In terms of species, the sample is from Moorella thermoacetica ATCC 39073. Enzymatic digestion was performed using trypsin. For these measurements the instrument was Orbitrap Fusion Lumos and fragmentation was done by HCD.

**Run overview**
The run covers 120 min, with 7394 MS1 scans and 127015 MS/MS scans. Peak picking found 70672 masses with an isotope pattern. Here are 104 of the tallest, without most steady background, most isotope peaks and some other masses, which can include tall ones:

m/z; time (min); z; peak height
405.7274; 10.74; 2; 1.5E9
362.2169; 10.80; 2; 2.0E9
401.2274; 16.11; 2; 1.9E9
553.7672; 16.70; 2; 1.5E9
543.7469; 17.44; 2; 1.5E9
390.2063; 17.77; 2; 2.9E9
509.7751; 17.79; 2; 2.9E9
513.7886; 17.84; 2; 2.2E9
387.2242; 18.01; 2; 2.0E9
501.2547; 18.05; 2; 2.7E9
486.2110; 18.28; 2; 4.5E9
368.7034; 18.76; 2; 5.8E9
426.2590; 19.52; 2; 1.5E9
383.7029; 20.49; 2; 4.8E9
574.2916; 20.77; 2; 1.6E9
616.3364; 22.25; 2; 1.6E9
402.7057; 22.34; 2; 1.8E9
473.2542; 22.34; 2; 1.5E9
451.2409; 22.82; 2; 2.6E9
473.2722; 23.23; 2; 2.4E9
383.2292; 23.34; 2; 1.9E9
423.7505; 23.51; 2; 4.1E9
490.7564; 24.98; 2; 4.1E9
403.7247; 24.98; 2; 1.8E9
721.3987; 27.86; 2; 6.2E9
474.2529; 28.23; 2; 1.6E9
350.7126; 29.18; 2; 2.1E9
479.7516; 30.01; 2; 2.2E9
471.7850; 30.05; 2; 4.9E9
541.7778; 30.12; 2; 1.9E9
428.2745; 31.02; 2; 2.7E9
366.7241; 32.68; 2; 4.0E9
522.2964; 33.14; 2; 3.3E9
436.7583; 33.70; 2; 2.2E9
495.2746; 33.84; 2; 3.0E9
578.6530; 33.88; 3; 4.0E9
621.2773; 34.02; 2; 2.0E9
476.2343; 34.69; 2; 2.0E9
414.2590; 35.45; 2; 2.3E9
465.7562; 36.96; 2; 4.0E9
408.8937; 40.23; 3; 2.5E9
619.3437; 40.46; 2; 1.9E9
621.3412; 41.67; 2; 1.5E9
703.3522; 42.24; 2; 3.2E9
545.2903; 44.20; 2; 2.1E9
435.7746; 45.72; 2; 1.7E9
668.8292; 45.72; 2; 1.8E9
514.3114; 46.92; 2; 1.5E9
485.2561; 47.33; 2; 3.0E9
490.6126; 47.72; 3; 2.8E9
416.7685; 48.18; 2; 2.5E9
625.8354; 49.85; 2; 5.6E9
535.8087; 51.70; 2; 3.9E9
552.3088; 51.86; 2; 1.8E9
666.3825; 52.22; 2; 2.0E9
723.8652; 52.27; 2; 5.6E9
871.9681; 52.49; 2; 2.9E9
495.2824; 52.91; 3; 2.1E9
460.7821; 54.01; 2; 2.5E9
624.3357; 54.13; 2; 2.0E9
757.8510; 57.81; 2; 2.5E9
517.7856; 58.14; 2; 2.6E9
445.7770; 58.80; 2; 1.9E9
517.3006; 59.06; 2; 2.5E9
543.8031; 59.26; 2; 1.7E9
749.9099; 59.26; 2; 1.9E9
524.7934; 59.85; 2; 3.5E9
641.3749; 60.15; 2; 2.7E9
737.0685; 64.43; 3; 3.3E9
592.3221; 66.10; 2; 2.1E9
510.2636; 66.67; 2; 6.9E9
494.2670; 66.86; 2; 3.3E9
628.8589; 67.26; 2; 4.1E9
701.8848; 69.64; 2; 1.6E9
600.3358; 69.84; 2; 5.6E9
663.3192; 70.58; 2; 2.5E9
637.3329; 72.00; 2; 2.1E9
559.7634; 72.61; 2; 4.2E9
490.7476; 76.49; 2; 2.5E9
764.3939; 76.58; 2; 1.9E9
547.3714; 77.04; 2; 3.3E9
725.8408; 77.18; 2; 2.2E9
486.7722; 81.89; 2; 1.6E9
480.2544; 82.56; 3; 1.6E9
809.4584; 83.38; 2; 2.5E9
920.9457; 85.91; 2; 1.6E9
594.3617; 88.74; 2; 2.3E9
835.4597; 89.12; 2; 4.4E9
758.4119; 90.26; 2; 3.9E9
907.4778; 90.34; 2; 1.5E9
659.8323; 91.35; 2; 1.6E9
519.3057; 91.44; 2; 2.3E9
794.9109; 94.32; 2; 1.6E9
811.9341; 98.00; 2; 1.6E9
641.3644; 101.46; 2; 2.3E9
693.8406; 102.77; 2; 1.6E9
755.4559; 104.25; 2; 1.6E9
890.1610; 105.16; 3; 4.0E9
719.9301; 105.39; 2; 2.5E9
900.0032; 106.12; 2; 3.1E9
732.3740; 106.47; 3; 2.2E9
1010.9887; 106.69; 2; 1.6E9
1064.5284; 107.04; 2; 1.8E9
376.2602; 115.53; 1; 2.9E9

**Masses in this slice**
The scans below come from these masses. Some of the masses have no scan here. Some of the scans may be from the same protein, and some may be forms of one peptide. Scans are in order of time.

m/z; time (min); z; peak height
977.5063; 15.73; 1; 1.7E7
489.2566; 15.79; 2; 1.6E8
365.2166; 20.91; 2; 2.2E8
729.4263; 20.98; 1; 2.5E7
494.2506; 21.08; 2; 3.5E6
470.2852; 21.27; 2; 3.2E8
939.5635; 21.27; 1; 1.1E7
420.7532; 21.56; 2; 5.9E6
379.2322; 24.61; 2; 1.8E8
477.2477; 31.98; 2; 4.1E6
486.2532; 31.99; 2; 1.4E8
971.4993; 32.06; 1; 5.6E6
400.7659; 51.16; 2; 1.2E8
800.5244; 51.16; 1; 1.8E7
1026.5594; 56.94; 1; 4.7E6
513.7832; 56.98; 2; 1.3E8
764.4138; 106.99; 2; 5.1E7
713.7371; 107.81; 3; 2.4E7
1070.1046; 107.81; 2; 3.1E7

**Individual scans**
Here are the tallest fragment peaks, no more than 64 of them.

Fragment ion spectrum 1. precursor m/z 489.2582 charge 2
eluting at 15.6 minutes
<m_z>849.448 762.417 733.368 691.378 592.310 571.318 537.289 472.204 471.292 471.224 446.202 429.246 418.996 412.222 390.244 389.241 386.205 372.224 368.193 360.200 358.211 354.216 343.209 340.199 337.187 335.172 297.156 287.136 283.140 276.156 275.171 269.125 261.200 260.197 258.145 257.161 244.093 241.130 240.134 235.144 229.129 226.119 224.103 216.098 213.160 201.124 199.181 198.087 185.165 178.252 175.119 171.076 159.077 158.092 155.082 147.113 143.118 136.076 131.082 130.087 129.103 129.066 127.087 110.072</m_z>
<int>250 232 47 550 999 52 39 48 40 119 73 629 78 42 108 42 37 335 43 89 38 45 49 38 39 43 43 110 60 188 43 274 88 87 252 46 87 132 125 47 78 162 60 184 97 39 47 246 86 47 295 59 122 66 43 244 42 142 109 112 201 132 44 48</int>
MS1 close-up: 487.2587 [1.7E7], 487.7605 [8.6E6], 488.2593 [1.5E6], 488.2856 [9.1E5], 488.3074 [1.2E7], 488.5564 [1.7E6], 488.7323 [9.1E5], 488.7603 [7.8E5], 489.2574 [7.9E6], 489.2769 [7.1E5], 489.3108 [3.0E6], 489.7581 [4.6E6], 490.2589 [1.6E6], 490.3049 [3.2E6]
What it could be:
1. GASAVYGPQK: 0.99
From: Glycerate kinase (Moth_0404, Q2RLF1)
Fragment ions: y5 (592.310), y4 (429.246), y6 (691.378), y3 (372.224), b4-H2O (269.125), y2-NH3 (258.145), y8 (849.448), b3-H2O (198.087), y1 (147.113), y7 (762.417), y1-H2O (129.103), b3 (216.098), internal PQ (226.119), Y immonium (136.076), b2 (129.066), internal AS (159.077), y1-NH3 (130.087), b4 (287.136), internal AS-CO (131.082), internal YGPQ (446.202), internal GPQ (283.140), y2-H2O (257.161), y3-H2O (354.216), internal GP-CO (127.087), y2 (275.171), b5-H2O (368.193), internal GP (155.082), y4-NH3 (412.222), a5 (358.211), b5 (386.205)

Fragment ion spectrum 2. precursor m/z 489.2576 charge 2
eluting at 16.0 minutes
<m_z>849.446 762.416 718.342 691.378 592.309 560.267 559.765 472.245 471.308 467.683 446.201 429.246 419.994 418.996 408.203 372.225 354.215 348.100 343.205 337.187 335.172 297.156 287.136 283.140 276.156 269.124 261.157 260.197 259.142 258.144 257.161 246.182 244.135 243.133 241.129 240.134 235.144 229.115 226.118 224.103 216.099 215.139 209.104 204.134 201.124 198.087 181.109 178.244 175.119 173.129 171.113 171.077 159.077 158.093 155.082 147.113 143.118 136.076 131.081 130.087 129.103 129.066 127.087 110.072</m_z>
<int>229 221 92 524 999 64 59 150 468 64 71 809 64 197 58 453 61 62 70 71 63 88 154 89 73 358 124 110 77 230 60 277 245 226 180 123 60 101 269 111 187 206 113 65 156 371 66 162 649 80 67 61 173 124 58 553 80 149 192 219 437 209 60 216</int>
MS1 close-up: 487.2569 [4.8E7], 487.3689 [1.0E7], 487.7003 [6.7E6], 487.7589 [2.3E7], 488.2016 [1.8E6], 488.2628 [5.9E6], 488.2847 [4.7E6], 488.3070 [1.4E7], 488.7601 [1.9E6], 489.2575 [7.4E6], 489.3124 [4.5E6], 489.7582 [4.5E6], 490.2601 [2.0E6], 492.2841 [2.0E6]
Same precursor as scan 1 and at about the same time. The peaks in common include that scan's b4, y1, y3, y4, y5, y6, y7 and y8.
What it could be:
1. GASAVYGPQK: 0.99
From: Glycerate kinase (Moth_0404, Q2RLF1)
Fragment ions: y5 (592.309), y4 (429.246), y1 (147.113), y6 (691.378), y3 (372.225), y1-H2O (129.103), b3-H2O (198.087), b4-H2O (269.124), internal PQ (226.118), y2-NH3 (258.144), y8 (849.446), y7 (762.416), y1-NH3 (130.087), b2 (129.066), internal AS-CO (131.081), b3 (216.099), internal AS (159.077), b4 (287.136), Y immonium (136.076), internal GPQ (283.140), internal AV-CO (143.118), a4 (259.142), internal YGPQ (446.201), internal AV (171.113), y3-H2O (354.215), internal GP-CO (127.087), y2-H2O (257.161), internal GP (155.082)

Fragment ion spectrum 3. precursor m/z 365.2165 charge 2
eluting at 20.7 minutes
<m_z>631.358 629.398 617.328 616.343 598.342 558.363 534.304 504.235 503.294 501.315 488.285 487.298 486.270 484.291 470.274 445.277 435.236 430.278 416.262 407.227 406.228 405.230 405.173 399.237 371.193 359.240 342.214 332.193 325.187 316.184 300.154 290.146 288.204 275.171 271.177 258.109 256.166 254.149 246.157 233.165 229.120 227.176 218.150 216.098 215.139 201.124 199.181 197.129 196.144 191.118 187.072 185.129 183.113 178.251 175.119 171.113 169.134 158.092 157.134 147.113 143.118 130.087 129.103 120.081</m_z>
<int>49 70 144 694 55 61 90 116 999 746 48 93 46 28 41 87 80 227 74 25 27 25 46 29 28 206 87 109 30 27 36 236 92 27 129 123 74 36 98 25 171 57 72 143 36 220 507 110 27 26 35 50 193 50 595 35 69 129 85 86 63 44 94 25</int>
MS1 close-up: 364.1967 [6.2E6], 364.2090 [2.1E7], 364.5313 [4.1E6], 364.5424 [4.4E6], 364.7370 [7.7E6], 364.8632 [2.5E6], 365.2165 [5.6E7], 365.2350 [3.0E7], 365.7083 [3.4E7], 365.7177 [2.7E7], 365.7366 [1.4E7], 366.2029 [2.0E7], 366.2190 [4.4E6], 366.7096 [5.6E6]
What it could be:
1. LDAALAR: 0.99
From: Glycerate kinase (Moth_0404, Q2RLF1)
Fragment ions: y5 (501.315), y6 (616.343), y1 (175.119), y4 (430.278), a2 (201.124), y3 (359.240), b2 (229.120), y1-NH3 (158.092), internal DAA (258.109), y2 (246.157), y3-NH3 (342.214), internal AL-CO (157.134), internal AAL (256.166), internal AL (185.129), b3 (300.154), internal DA (187.072), y5-NH3 (484.291), b4 (371.193)

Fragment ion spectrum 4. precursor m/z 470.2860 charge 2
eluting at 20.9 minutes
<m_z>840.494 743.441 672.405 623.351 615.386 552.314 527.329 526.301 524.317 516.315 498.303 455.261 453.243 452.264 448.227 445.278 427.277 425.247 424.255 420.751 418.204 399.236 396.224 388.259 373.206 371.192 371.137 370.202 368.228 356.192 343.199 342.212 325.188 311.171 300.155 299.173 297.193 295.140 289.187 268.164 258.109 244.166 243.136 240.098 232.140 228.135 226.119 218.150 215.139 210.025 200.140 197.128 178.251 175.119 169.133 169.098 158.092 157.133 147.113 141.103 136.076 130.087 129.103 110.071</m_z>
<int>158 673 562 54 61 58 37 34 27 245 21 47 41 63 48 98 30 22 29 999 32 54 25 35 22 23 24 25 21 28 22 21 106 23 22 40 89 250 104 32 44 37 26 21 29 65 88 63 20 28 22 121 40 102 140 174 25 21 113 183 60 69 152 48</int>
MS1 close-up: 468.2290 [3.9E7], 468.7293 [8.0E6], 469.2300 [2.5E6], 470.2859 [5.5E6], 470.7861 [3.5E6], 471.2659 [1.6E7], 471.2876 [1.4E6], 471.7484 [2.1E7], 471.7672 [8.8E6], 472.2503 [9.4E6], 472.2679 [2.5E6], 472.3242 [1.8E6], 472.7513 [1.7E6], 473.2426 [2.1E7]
What it could be:
1. VPAGVAGVAAK: 0.99
From: Glycerate kinase (Moth_0404, Q2RLF1)
Fragment ions: y10^2+ (420.751), y9 (743.441), y8 (672.405), y6 (516.315), internal PA-CO (141.103), internal PA (169.098), y10 (840.494), y1-H2O (129.103), a2 (169.133), b2 (197.128), y1 (147.113), b4 (325.188), y3 (289.187), y5 (445.278), a4 (297.193), internal PAG (226.119), y1-NH3 (130.087), internal AGV (228.135), y2 (218.150), y7 (615.386), b7 (552.314), internal PAGVAG (453.243), internal AGVA (299.173), y4 (388.259), b3 (268.164), b5 (424.255), a7 (524.317), internal PAGVA (396.224), y2-H2O (200.140)

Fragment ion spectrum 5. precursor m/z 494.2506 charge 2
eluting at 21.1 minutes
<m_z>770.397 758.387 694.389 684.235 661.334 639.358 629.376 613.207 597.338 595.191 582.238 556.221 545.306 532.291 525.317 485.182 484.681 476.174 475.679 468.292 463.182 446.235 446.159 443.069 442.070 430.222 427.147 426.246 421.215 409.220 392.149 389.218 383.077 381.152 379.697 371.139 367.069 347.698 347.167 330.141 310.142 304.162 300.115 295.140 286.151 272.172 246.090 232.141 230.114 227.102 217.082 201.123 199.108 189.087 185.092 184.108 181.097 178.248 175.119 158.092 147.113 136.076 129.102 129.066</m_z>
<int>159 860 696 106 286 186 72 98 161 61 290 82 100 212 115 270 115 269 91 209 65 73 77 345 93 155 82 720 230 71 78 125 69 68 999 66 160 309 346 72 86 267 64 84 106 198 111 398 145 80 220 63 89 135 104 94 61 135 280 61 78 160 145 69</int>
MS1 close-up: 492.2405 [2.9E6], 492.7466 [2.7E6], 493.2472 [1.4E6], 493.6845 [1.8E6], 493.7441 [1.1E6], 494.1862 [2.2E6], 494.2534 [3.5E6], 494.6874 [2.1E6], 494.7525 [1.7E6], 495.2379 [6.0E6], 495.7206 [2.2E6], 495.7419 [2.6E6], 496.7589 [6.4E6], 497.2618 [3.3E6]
What it could be:
1. GATPEM[+15.9949]IPR: 0.99
From: Glycerate kinase (Moth_0404, Q2RLF1)
Fragment ions: y6^2+ (379.697), y6 (758.387), y6-CH4SO (694.389), y6-CH4SO^2+ (347.698), y5 (661.334), y1 (175.119), y7-H2O^2+ (421.215), y4 (532.291), y4-CH4SO (468.292), y2 (272.172), y5-CH4SO (597.338), y7^2+ (430.222), b3 (230.114), b2 (129.066), y1-NH3 (158.092)

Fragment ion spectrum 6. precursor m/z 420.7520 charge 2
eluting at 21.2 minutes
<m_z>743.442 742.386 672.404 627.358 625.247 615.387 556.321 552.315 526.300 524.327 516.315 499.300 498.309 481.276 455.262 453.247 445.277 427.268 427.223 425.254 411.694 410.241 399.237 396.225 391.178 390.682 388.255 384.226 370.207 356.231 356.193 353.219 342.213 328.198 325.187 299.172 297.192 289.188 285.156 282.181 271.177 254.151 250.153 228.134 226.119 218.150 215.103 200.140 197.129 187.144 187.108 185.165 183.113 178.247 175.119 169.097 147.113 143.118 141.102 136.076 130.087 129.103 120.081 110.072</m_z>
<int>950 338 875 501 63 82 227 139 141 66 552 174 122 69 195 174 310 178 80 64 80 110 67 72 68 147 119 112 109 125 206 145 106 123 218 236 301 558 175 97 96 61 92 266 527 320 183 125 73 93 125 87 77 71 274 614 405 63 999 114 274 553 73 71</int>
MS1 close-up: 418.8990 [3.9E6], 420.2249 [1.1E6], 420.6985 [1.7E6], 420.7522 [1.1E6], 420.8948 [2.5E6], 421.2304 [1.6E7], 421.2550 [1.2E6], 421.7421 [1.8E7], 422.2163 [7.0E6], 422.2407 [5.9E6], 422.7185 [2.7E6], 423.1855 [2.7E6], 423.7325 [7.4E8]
Relative to scan 4, this peptide measures about 99.07 Da lighter. The peaks in common include that scan's y2, y3, y4, y5, y6, y7, y8 and y9. Moved by the same mass: scan 4's b3 to 169.097 (b2 here), b4 to 226.119 (b3 here), b5 to 325.187 (b4 here), b7 to 453.247 (b6 here).
What it could be:
1. PAGVAGVAAK: 0.99
From: Glycerate kinase (Moth_0404, Q2RLF1)
Fragment ions: a2 (141.102), y9 (743.442), y8 (672.404), b2 (169.097), y3 (289.188), y1-H2O (129.103), y6 (516.315), b3 (226.119), y1 (147.113), y2 (218.150), y5 (445.277), a4 (297.192), y1-NH3 (130.087), internal AGV (228.134), internal AGVA (299.172), b4 (325.187), internal GVAG (285.156), b6 (453.247), b7 (552.315), y2-H2O (200.140), y4 (388.255), y3-H2O (271.177), y7 (615.387), b5 (396.225), a6 (425.254)

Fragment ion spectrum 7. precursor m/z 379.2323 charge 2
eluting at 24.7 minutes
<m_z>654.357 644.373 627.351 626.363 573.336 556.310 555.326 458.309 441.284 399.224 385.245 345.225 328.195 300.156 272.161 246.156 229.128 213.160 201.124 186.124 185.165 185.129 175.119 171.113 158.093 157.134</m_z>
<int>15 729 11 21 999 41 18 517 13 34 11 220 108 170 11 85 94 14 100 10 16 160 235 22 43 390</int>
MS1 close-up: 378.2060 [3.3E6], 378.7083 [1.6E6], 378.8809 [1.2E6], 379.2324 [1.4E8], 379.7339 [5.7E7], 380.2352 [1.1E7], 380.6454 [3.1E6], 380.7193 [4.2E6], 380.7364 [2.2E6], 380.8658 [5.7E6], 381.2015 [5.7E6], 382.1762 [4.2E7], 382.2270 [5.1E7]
What it could be:
1. LADIVAR: 0.75
2. IADLVAR: 0.20
The I/L forms fit the peaks equally well.
From: Glycerate kinase (Moth_0404, Q2RLF1)
Fragment ions for the leading candidate: y5 (573.336), y6 (644.373), y4 (458.309), a2 (157.134), y1 (175.119), y3 (345.225), b3 (300.156), b2 (185.129), y3-NH3 (328.195), y2-NH3 (229.128), y2 (246.156), y1-NH3 (158.093), y5-NH3 (556.310), internal ADIV (399.224), internal VA (171.113), y6-H2O (626.363), y5-H2O (555.326), internal IV-CO (185.165), internal IV (213.160), y4-NH3 (441.284), y6-NH3 (627.351), a3 (272.161)

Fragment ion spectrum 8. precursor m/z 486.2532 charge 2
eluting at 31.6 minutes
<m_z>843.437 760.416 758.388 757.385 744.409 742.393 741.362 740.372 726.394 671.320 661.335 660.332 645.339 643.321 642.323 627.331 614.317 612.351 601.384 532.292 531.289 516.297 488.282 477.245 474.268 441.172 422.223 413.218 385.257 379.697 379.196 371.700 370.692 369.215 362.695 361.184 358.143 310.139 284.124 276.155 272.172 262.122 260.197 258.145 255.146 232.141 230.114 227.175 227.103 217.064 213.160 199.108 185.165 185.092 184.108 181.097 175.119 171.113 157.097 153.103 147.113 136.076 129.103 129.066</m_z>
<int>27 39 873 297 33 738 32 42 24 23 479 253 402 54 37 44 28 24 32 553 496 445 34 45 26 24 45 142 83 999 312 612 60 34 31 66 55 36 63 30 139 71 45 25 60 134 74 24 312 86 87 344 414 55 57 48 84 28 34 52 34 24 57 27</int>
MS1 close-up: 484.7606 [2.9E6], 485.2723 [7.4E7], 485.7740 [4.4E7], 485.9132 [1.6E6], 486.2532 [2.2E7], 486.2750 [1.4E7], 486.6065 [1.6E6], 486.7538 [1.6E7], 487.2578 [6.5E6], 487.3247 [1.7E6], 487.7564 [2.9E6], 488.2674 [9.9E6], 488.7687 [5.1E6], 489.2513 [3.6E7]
Compared with scan 5, this peptide measures about 15.99 Da lighter. Recurring here: that scan's b2, b3, y1 and y2. Shifted by that mass, divided by the ion's charge: that scan's y4 to 516.297, y5 to 645.339, y6 to 742.393, y6^2+ to 371.700, y7^2+ to 422.223.
What it could be:
1. GATPEMIPR: 0.99
From: Glycerate kinase (Moth_0404, Q2RLF1)
Fragment ions: y6 (742.393), y6^2+ (371.700), y4 (516.297), y5 (645.339), y7-H2O^2+ (413.218), y2 (272.172), y1 (175.119), y3 (385.257), b3 (230.114), y2-NH3 (255.146), internal PEM (358.143), precursor-H2O^2+ (477.245), y7^2+ (422.223), y5-H2O (627.331), y6-H2O^2+ (362.695), b2 (129.066), y7 (843.437)
Likely interfering peptide: LVPEGIEGR (2+, m/z 485.27): b2 (213.160), y2 (232.141), y3 (361.184), y4 (474.268), y5 (531.289), y6 (660.332), y7 (757.385)

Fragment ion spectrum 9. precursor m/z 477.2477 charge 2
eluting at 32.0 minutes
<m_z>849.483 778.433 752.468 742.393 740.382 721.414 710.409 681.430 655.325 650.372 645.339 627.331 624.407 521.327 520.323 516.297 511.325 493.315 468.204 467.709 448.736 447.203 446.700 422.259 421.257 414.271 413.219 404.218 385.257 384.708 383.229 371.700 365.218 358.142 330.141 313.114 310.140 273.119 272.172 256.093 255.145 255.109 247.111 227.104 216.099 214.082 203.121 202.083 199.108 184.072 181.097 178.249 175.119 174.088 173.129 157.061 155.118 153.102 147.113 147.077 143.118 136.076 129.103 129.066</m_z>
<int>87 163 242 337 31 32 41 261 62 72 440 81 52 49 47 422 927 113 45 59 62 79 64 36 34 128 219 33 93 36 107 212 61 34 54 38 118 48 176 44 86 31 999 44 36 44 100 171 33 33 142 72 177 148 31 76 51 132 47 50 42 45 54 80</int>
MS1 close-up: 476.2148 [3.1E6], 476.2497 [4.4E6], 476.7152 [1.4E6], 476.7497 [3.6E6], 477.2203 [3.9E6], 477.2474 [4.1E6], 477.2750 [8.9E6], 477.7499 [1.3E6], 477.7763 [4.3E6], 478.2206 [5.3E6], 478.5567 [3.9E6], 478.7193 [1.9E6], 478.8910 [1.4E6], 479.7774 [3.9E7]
Against scan 8, this peptide measures about 18.01 Da lighter. Recurring here: that scan's b2, y1, y2, y3, y4, y5, y6 and y6^2+. Shifted by that mass, divided by the ion's charge: that scan's y7^2+ to 413.219.
What it could be:
1. GAT[-18.0106]PEMIPR: 0.90
From: Glycerate kinase (Moth_0404, Q2RLF1)
Fragment ions: y5 (645.339), y4 (516.297), y6 (742.393), y7^2+ (413.219), y6^2+ (371.700), y1 (175.119), y2 (272.172), internal T[-18.0106]PE (310.140), y3 (385.257), y2-NH3 (255.145), y5-H2O (627.331), b2 (129.066), y8^2+ (448.736), internal PEM (358.142), y7-H2O^2+ (404.218)

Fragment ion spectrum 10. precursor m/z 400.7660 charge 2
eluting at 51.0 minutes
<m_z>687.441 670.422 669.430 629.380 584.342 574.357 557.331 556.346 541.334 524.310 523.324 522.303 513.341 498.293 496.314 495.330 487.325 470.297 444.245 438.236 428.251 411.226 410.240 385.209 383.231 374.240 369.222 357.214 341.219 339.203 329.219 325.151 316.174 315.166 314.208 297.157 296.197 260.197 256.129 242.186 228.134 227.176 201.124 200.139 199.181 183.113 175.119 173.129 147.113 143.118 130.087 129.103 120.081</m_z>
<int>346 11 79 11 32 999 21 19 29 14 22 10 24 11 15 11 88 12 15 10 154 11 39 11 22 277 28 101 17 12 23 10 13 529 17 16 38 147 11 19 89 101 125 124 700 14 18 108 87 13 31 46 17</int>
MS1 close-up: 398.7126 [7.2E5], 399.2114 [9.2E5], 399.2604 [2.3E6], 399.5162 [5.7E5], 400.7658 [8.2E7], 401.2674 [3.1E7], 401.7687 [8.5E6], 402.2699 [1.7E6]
What it could be:
1. LLSINIK: 0.99
From: Glycerate kinase (Moth_0404, Q2RLF1)
Fragment ions: y5 (574.357), a2 (199.181), internal SIN (315.166), y6 (687.441), y3 (374.240), internal LSIN (428.251), y2 (260.197), internal LS (201.124), internal IN-CO (200.139), internal LS-CO (173.129), b2 (227.176), y3-NH3 (357.214), internal IN (228.134), y4 (487.325), y1 (147.113), y6-H2O (669.430), y1-H2O (129.103), b3-H2O (296.197), y1-NH3 (130.087), b5 (541.334), a5 (513.341), b5-H2O (523.324), y5-NH3 (557.331), y5-H2O (556.346), y2-H2O (242.186), b3 (314.208), internal INI (341.219), internal SIN-H2O (297.157), b5-NH3 (524.310), internal LS-H2O (183.113), y4-NH3 (470.297)

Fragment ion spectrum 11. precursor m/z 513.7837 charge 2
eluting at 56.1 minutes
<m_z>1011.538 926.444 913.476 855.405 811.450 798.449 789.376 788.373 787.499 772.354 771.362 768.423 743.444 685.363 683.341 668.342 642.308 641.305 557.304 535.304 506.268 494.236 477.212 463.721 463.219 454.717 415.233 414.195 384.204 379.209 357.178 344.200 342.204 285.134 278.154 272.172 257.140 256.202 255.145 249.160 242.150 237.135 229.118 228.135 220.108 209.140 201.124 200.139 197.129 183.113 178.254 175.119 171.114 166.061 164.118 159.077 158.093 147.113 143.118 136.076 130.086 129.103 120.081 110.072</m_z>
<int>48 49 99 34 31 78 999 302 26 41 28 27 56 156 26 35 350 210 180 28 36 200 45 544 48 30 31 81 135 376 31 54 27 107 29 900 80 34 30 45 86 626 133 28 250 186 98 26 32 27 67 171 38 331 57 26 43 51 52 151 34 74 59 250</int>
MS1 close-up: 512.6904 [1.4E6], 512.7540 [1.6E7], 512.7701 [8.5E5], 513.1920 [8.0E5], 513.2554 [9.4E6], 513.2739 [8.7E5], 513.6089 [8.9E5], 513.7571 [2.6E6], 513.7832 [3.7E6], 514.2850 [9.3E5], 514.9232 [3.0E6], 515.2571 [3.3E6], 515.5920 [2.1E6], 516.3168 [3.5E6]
What it could be:
1. IDIQGLDPR: 0.99
From: Glycerate kinase (Moth_0404, Q2RLF1)
Fragment ions: y2 (272.172), y5 (557.304), y1 (175.119), y6 (685.363), b2 (229.118), y8 (913.476), a2 (201.124), internal DIQG (414.195), y7 (798.449), y1-NH3 (158.093), y6-NH3 (668.342), internal DIQ (357.178), y2-NH3 (255.145), b3 (342.204)

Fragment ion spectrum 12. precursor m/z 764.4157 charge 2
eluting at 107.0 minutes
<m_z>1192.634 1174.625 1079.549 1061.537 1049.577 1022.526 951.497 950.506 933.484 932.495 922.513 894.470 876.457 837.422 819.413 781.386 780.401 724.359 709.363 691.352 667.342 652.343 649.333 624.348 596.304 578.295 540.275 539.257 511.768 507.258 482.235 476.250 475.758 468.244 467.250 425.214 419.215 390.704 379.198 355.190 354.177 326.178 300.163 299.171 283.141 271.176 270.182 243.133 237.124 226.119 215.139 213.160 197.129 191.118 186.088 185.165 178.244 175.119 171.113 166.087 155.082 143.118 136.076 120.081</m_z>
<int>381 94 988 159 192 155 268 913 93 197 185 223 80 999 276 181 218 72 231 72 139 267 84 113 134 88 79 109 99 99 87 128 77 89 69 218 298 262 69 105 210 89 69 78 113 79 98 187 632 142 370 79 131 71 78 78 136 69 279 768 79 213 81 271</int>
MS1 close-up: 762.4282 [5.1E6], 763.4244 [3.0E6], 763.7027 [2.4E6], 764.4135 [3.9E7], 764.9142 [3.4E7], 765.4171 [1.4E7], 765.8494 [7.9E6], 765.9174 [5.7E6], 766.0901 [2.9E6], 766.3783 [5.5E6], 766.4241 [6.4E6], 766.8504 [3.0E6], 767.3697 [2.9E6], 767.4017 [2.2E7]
What it could be:
1. ELPGAGAAGGLGAGLVAF: 0.99
From: Glycerate kinase (Moth_0404, Q2RLF1)
Fragment ions: b14 (1079.549), y1 (166.087), y2 (237.124), b15 (1192.634), a2 (215.139), internal GL (171.113), F immonium (120.081), b12 (951.497), b11 (894.470), internal PGAGAA (425.214), internal GL-CO (143.118), internal PGAGA (354.177), b2 (243.133), b10 (781.386), b14-H2O (1061.537), b13 (1022.526), internal PGA (226.119), b8 (667.342), b7 (596.304), internal PGAG (283.141), b6-H2O (507.258), internal GLV (270.182), b15-H2O (1174.625), b12-H2O (933.484), b5 (468.244), b7-H2O (578.295), b8-H2O (649.333), b11-H2O (876.457), internal LV (213.160), internal PG (155.082), internal GAG (186.088), internal AGGL (299.171), internal LV-CO (185.165), b9 (724.359), b4-H2O (379.198)

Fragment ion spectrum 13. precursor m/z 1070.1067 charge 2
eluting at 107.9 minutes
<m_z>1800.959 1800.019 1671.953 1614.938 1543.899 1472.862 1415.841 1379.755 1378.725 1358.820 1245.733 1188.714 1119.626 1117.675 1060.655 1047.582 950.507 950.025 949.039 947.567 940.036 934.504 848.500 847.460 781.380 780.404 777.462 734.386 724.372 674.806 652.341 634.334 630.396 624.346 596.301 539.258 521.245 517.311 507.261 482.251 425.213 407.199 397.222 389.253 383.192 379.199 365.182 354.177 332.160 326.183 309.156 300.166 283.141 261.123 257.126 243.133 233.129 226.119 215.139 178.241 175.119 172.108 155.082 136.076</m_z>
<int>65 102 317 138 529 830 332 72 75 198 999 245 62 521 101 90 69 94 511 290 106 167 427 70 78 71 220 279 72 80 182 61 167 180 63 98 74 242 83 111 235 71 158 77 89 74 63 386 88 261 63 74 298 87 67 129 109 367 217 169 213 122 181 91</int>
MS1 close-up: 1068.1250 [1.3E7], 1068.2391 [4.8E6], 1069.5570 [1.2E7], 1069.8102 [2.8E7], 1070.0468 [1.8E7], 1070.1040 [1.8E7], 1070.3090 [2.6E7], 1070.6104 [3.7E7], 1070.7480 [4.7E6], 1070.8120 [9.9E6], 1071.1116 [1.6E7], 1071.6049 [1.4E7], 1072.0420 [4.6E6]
Relative to scan 12, this peptide measures about 611.38 Da heavier. The peaks in common include scan 12's b2, b7 and b10. Moved by the same mass: scan 12's y1 to 777.462 (y7 here), y2 to 848.500 (y8 here).
What it could be:
1. ELPGAGAAGGLGAGLVAFLGATLR: 0.90
From: Glycerate kinase (Moth_0404, Q2RLF1)
Fragment ions: y13 (1245.733), y16 (1472.862), y17 (1543.899), y11 (1117.675), y22^2+ (949.039), y8 (848.500), internal PGAGA (354.177), internal PGA (226.119), y15 (1415.841), y19 (1671.953), internal PGAG (283.141), y9 (947.567), y12 (1188.714), y5 (517.311), internal PGAGAA (425.213), y7 (777.462), a2 (215.139), y1 (175.119), y14 (1358.820), internal PG (155.082), y6 (630.396), y18 (1614.938), b2 (243.133), y22-H2O^2+ (940.036), y21 (1800.019), y10 (1060.655), b6-H2O (507.261), b10 (781.380), y3 (389.253), b4-H2O (379.199), internal GAGA (257.126), b7 (596.301)

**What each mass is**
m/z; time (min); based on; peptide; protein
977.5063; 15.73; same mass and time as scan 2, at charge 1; GASAVYGPQK; Glycerate kinase (Q2RLF1)
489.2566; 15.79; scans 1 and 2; GASAVYGPQK; Glycerate kinase (Q2RLF1)
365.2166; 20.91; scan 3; LDAALAR; Glycerate kinase (Q2RLF1)
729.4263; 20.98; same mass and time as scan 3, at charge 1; LDAALAR; Glycerate kinase (Q2RLF1)
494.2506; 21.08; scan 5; GATPEM[+15.9949]IPR; Glycerate kinase (Q2RLF1)
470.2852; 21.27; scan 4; VPAGVAGVAAK; Glycerate kinase (Q2RLF1)
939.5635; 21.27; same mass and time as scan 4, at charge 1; VPAGVAGVAAK; Glycerate kinase (Q2RLF1)
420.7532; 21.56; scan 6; PAGVAGVAAK; Glycerate kinase (Q2RLF1)
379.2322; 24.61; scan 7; LADIVAR (I or L uncertain); Glycerate kinase (Q2RLF1)
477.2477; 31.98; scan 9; GAT[-18.0106]PEMIPR; Glycerate kinase (Q2RLF1)
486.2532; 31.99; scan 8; GATPEMIPR; Glycerate kinase (Q2RLF1)
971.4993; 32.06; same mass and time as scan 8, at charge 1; GATPEMIPR; Glycerate kinase (Q2RLF1)
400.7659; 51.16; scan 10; LLSINIK; Glycerate kinase (Q2RLF1)
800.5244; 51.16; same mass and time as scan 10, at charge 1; LLSINIK; Glycerate kinase (Q2RLF1)
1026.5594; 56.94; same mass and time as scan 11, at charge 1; IDIQGLDPR; Glycerate kinase (Q2RLF1)
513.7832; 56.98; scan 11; IDIQGLDPR; Glycerate kinase (Q2RLF1)
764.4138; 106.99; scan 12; ELPGAGAAGGLGAGLVAF; Glycerate kinase (Q2RLF1)
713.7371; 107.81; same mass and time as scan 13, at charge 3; ELPGAGAAGGLGAGLVAFLGATLR; Glycerate kinase (Q2RLF1)
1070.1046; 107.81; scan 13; ELPGAGAAGGLGAGLVAFLGATLR; Glycerate kinase (Q2RLF1)

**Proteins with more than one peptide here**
- Scans 1, 2, 3, 4, 5, 6, 7, 8, 9, 10, 11, 12 and 13: 10 peptides of Glycerate kinase (Moth_0404, Q2RLF1). These scans cover residues 175-183, 204-236, 244-267, 306-316 and 374-380 of its 381 residues.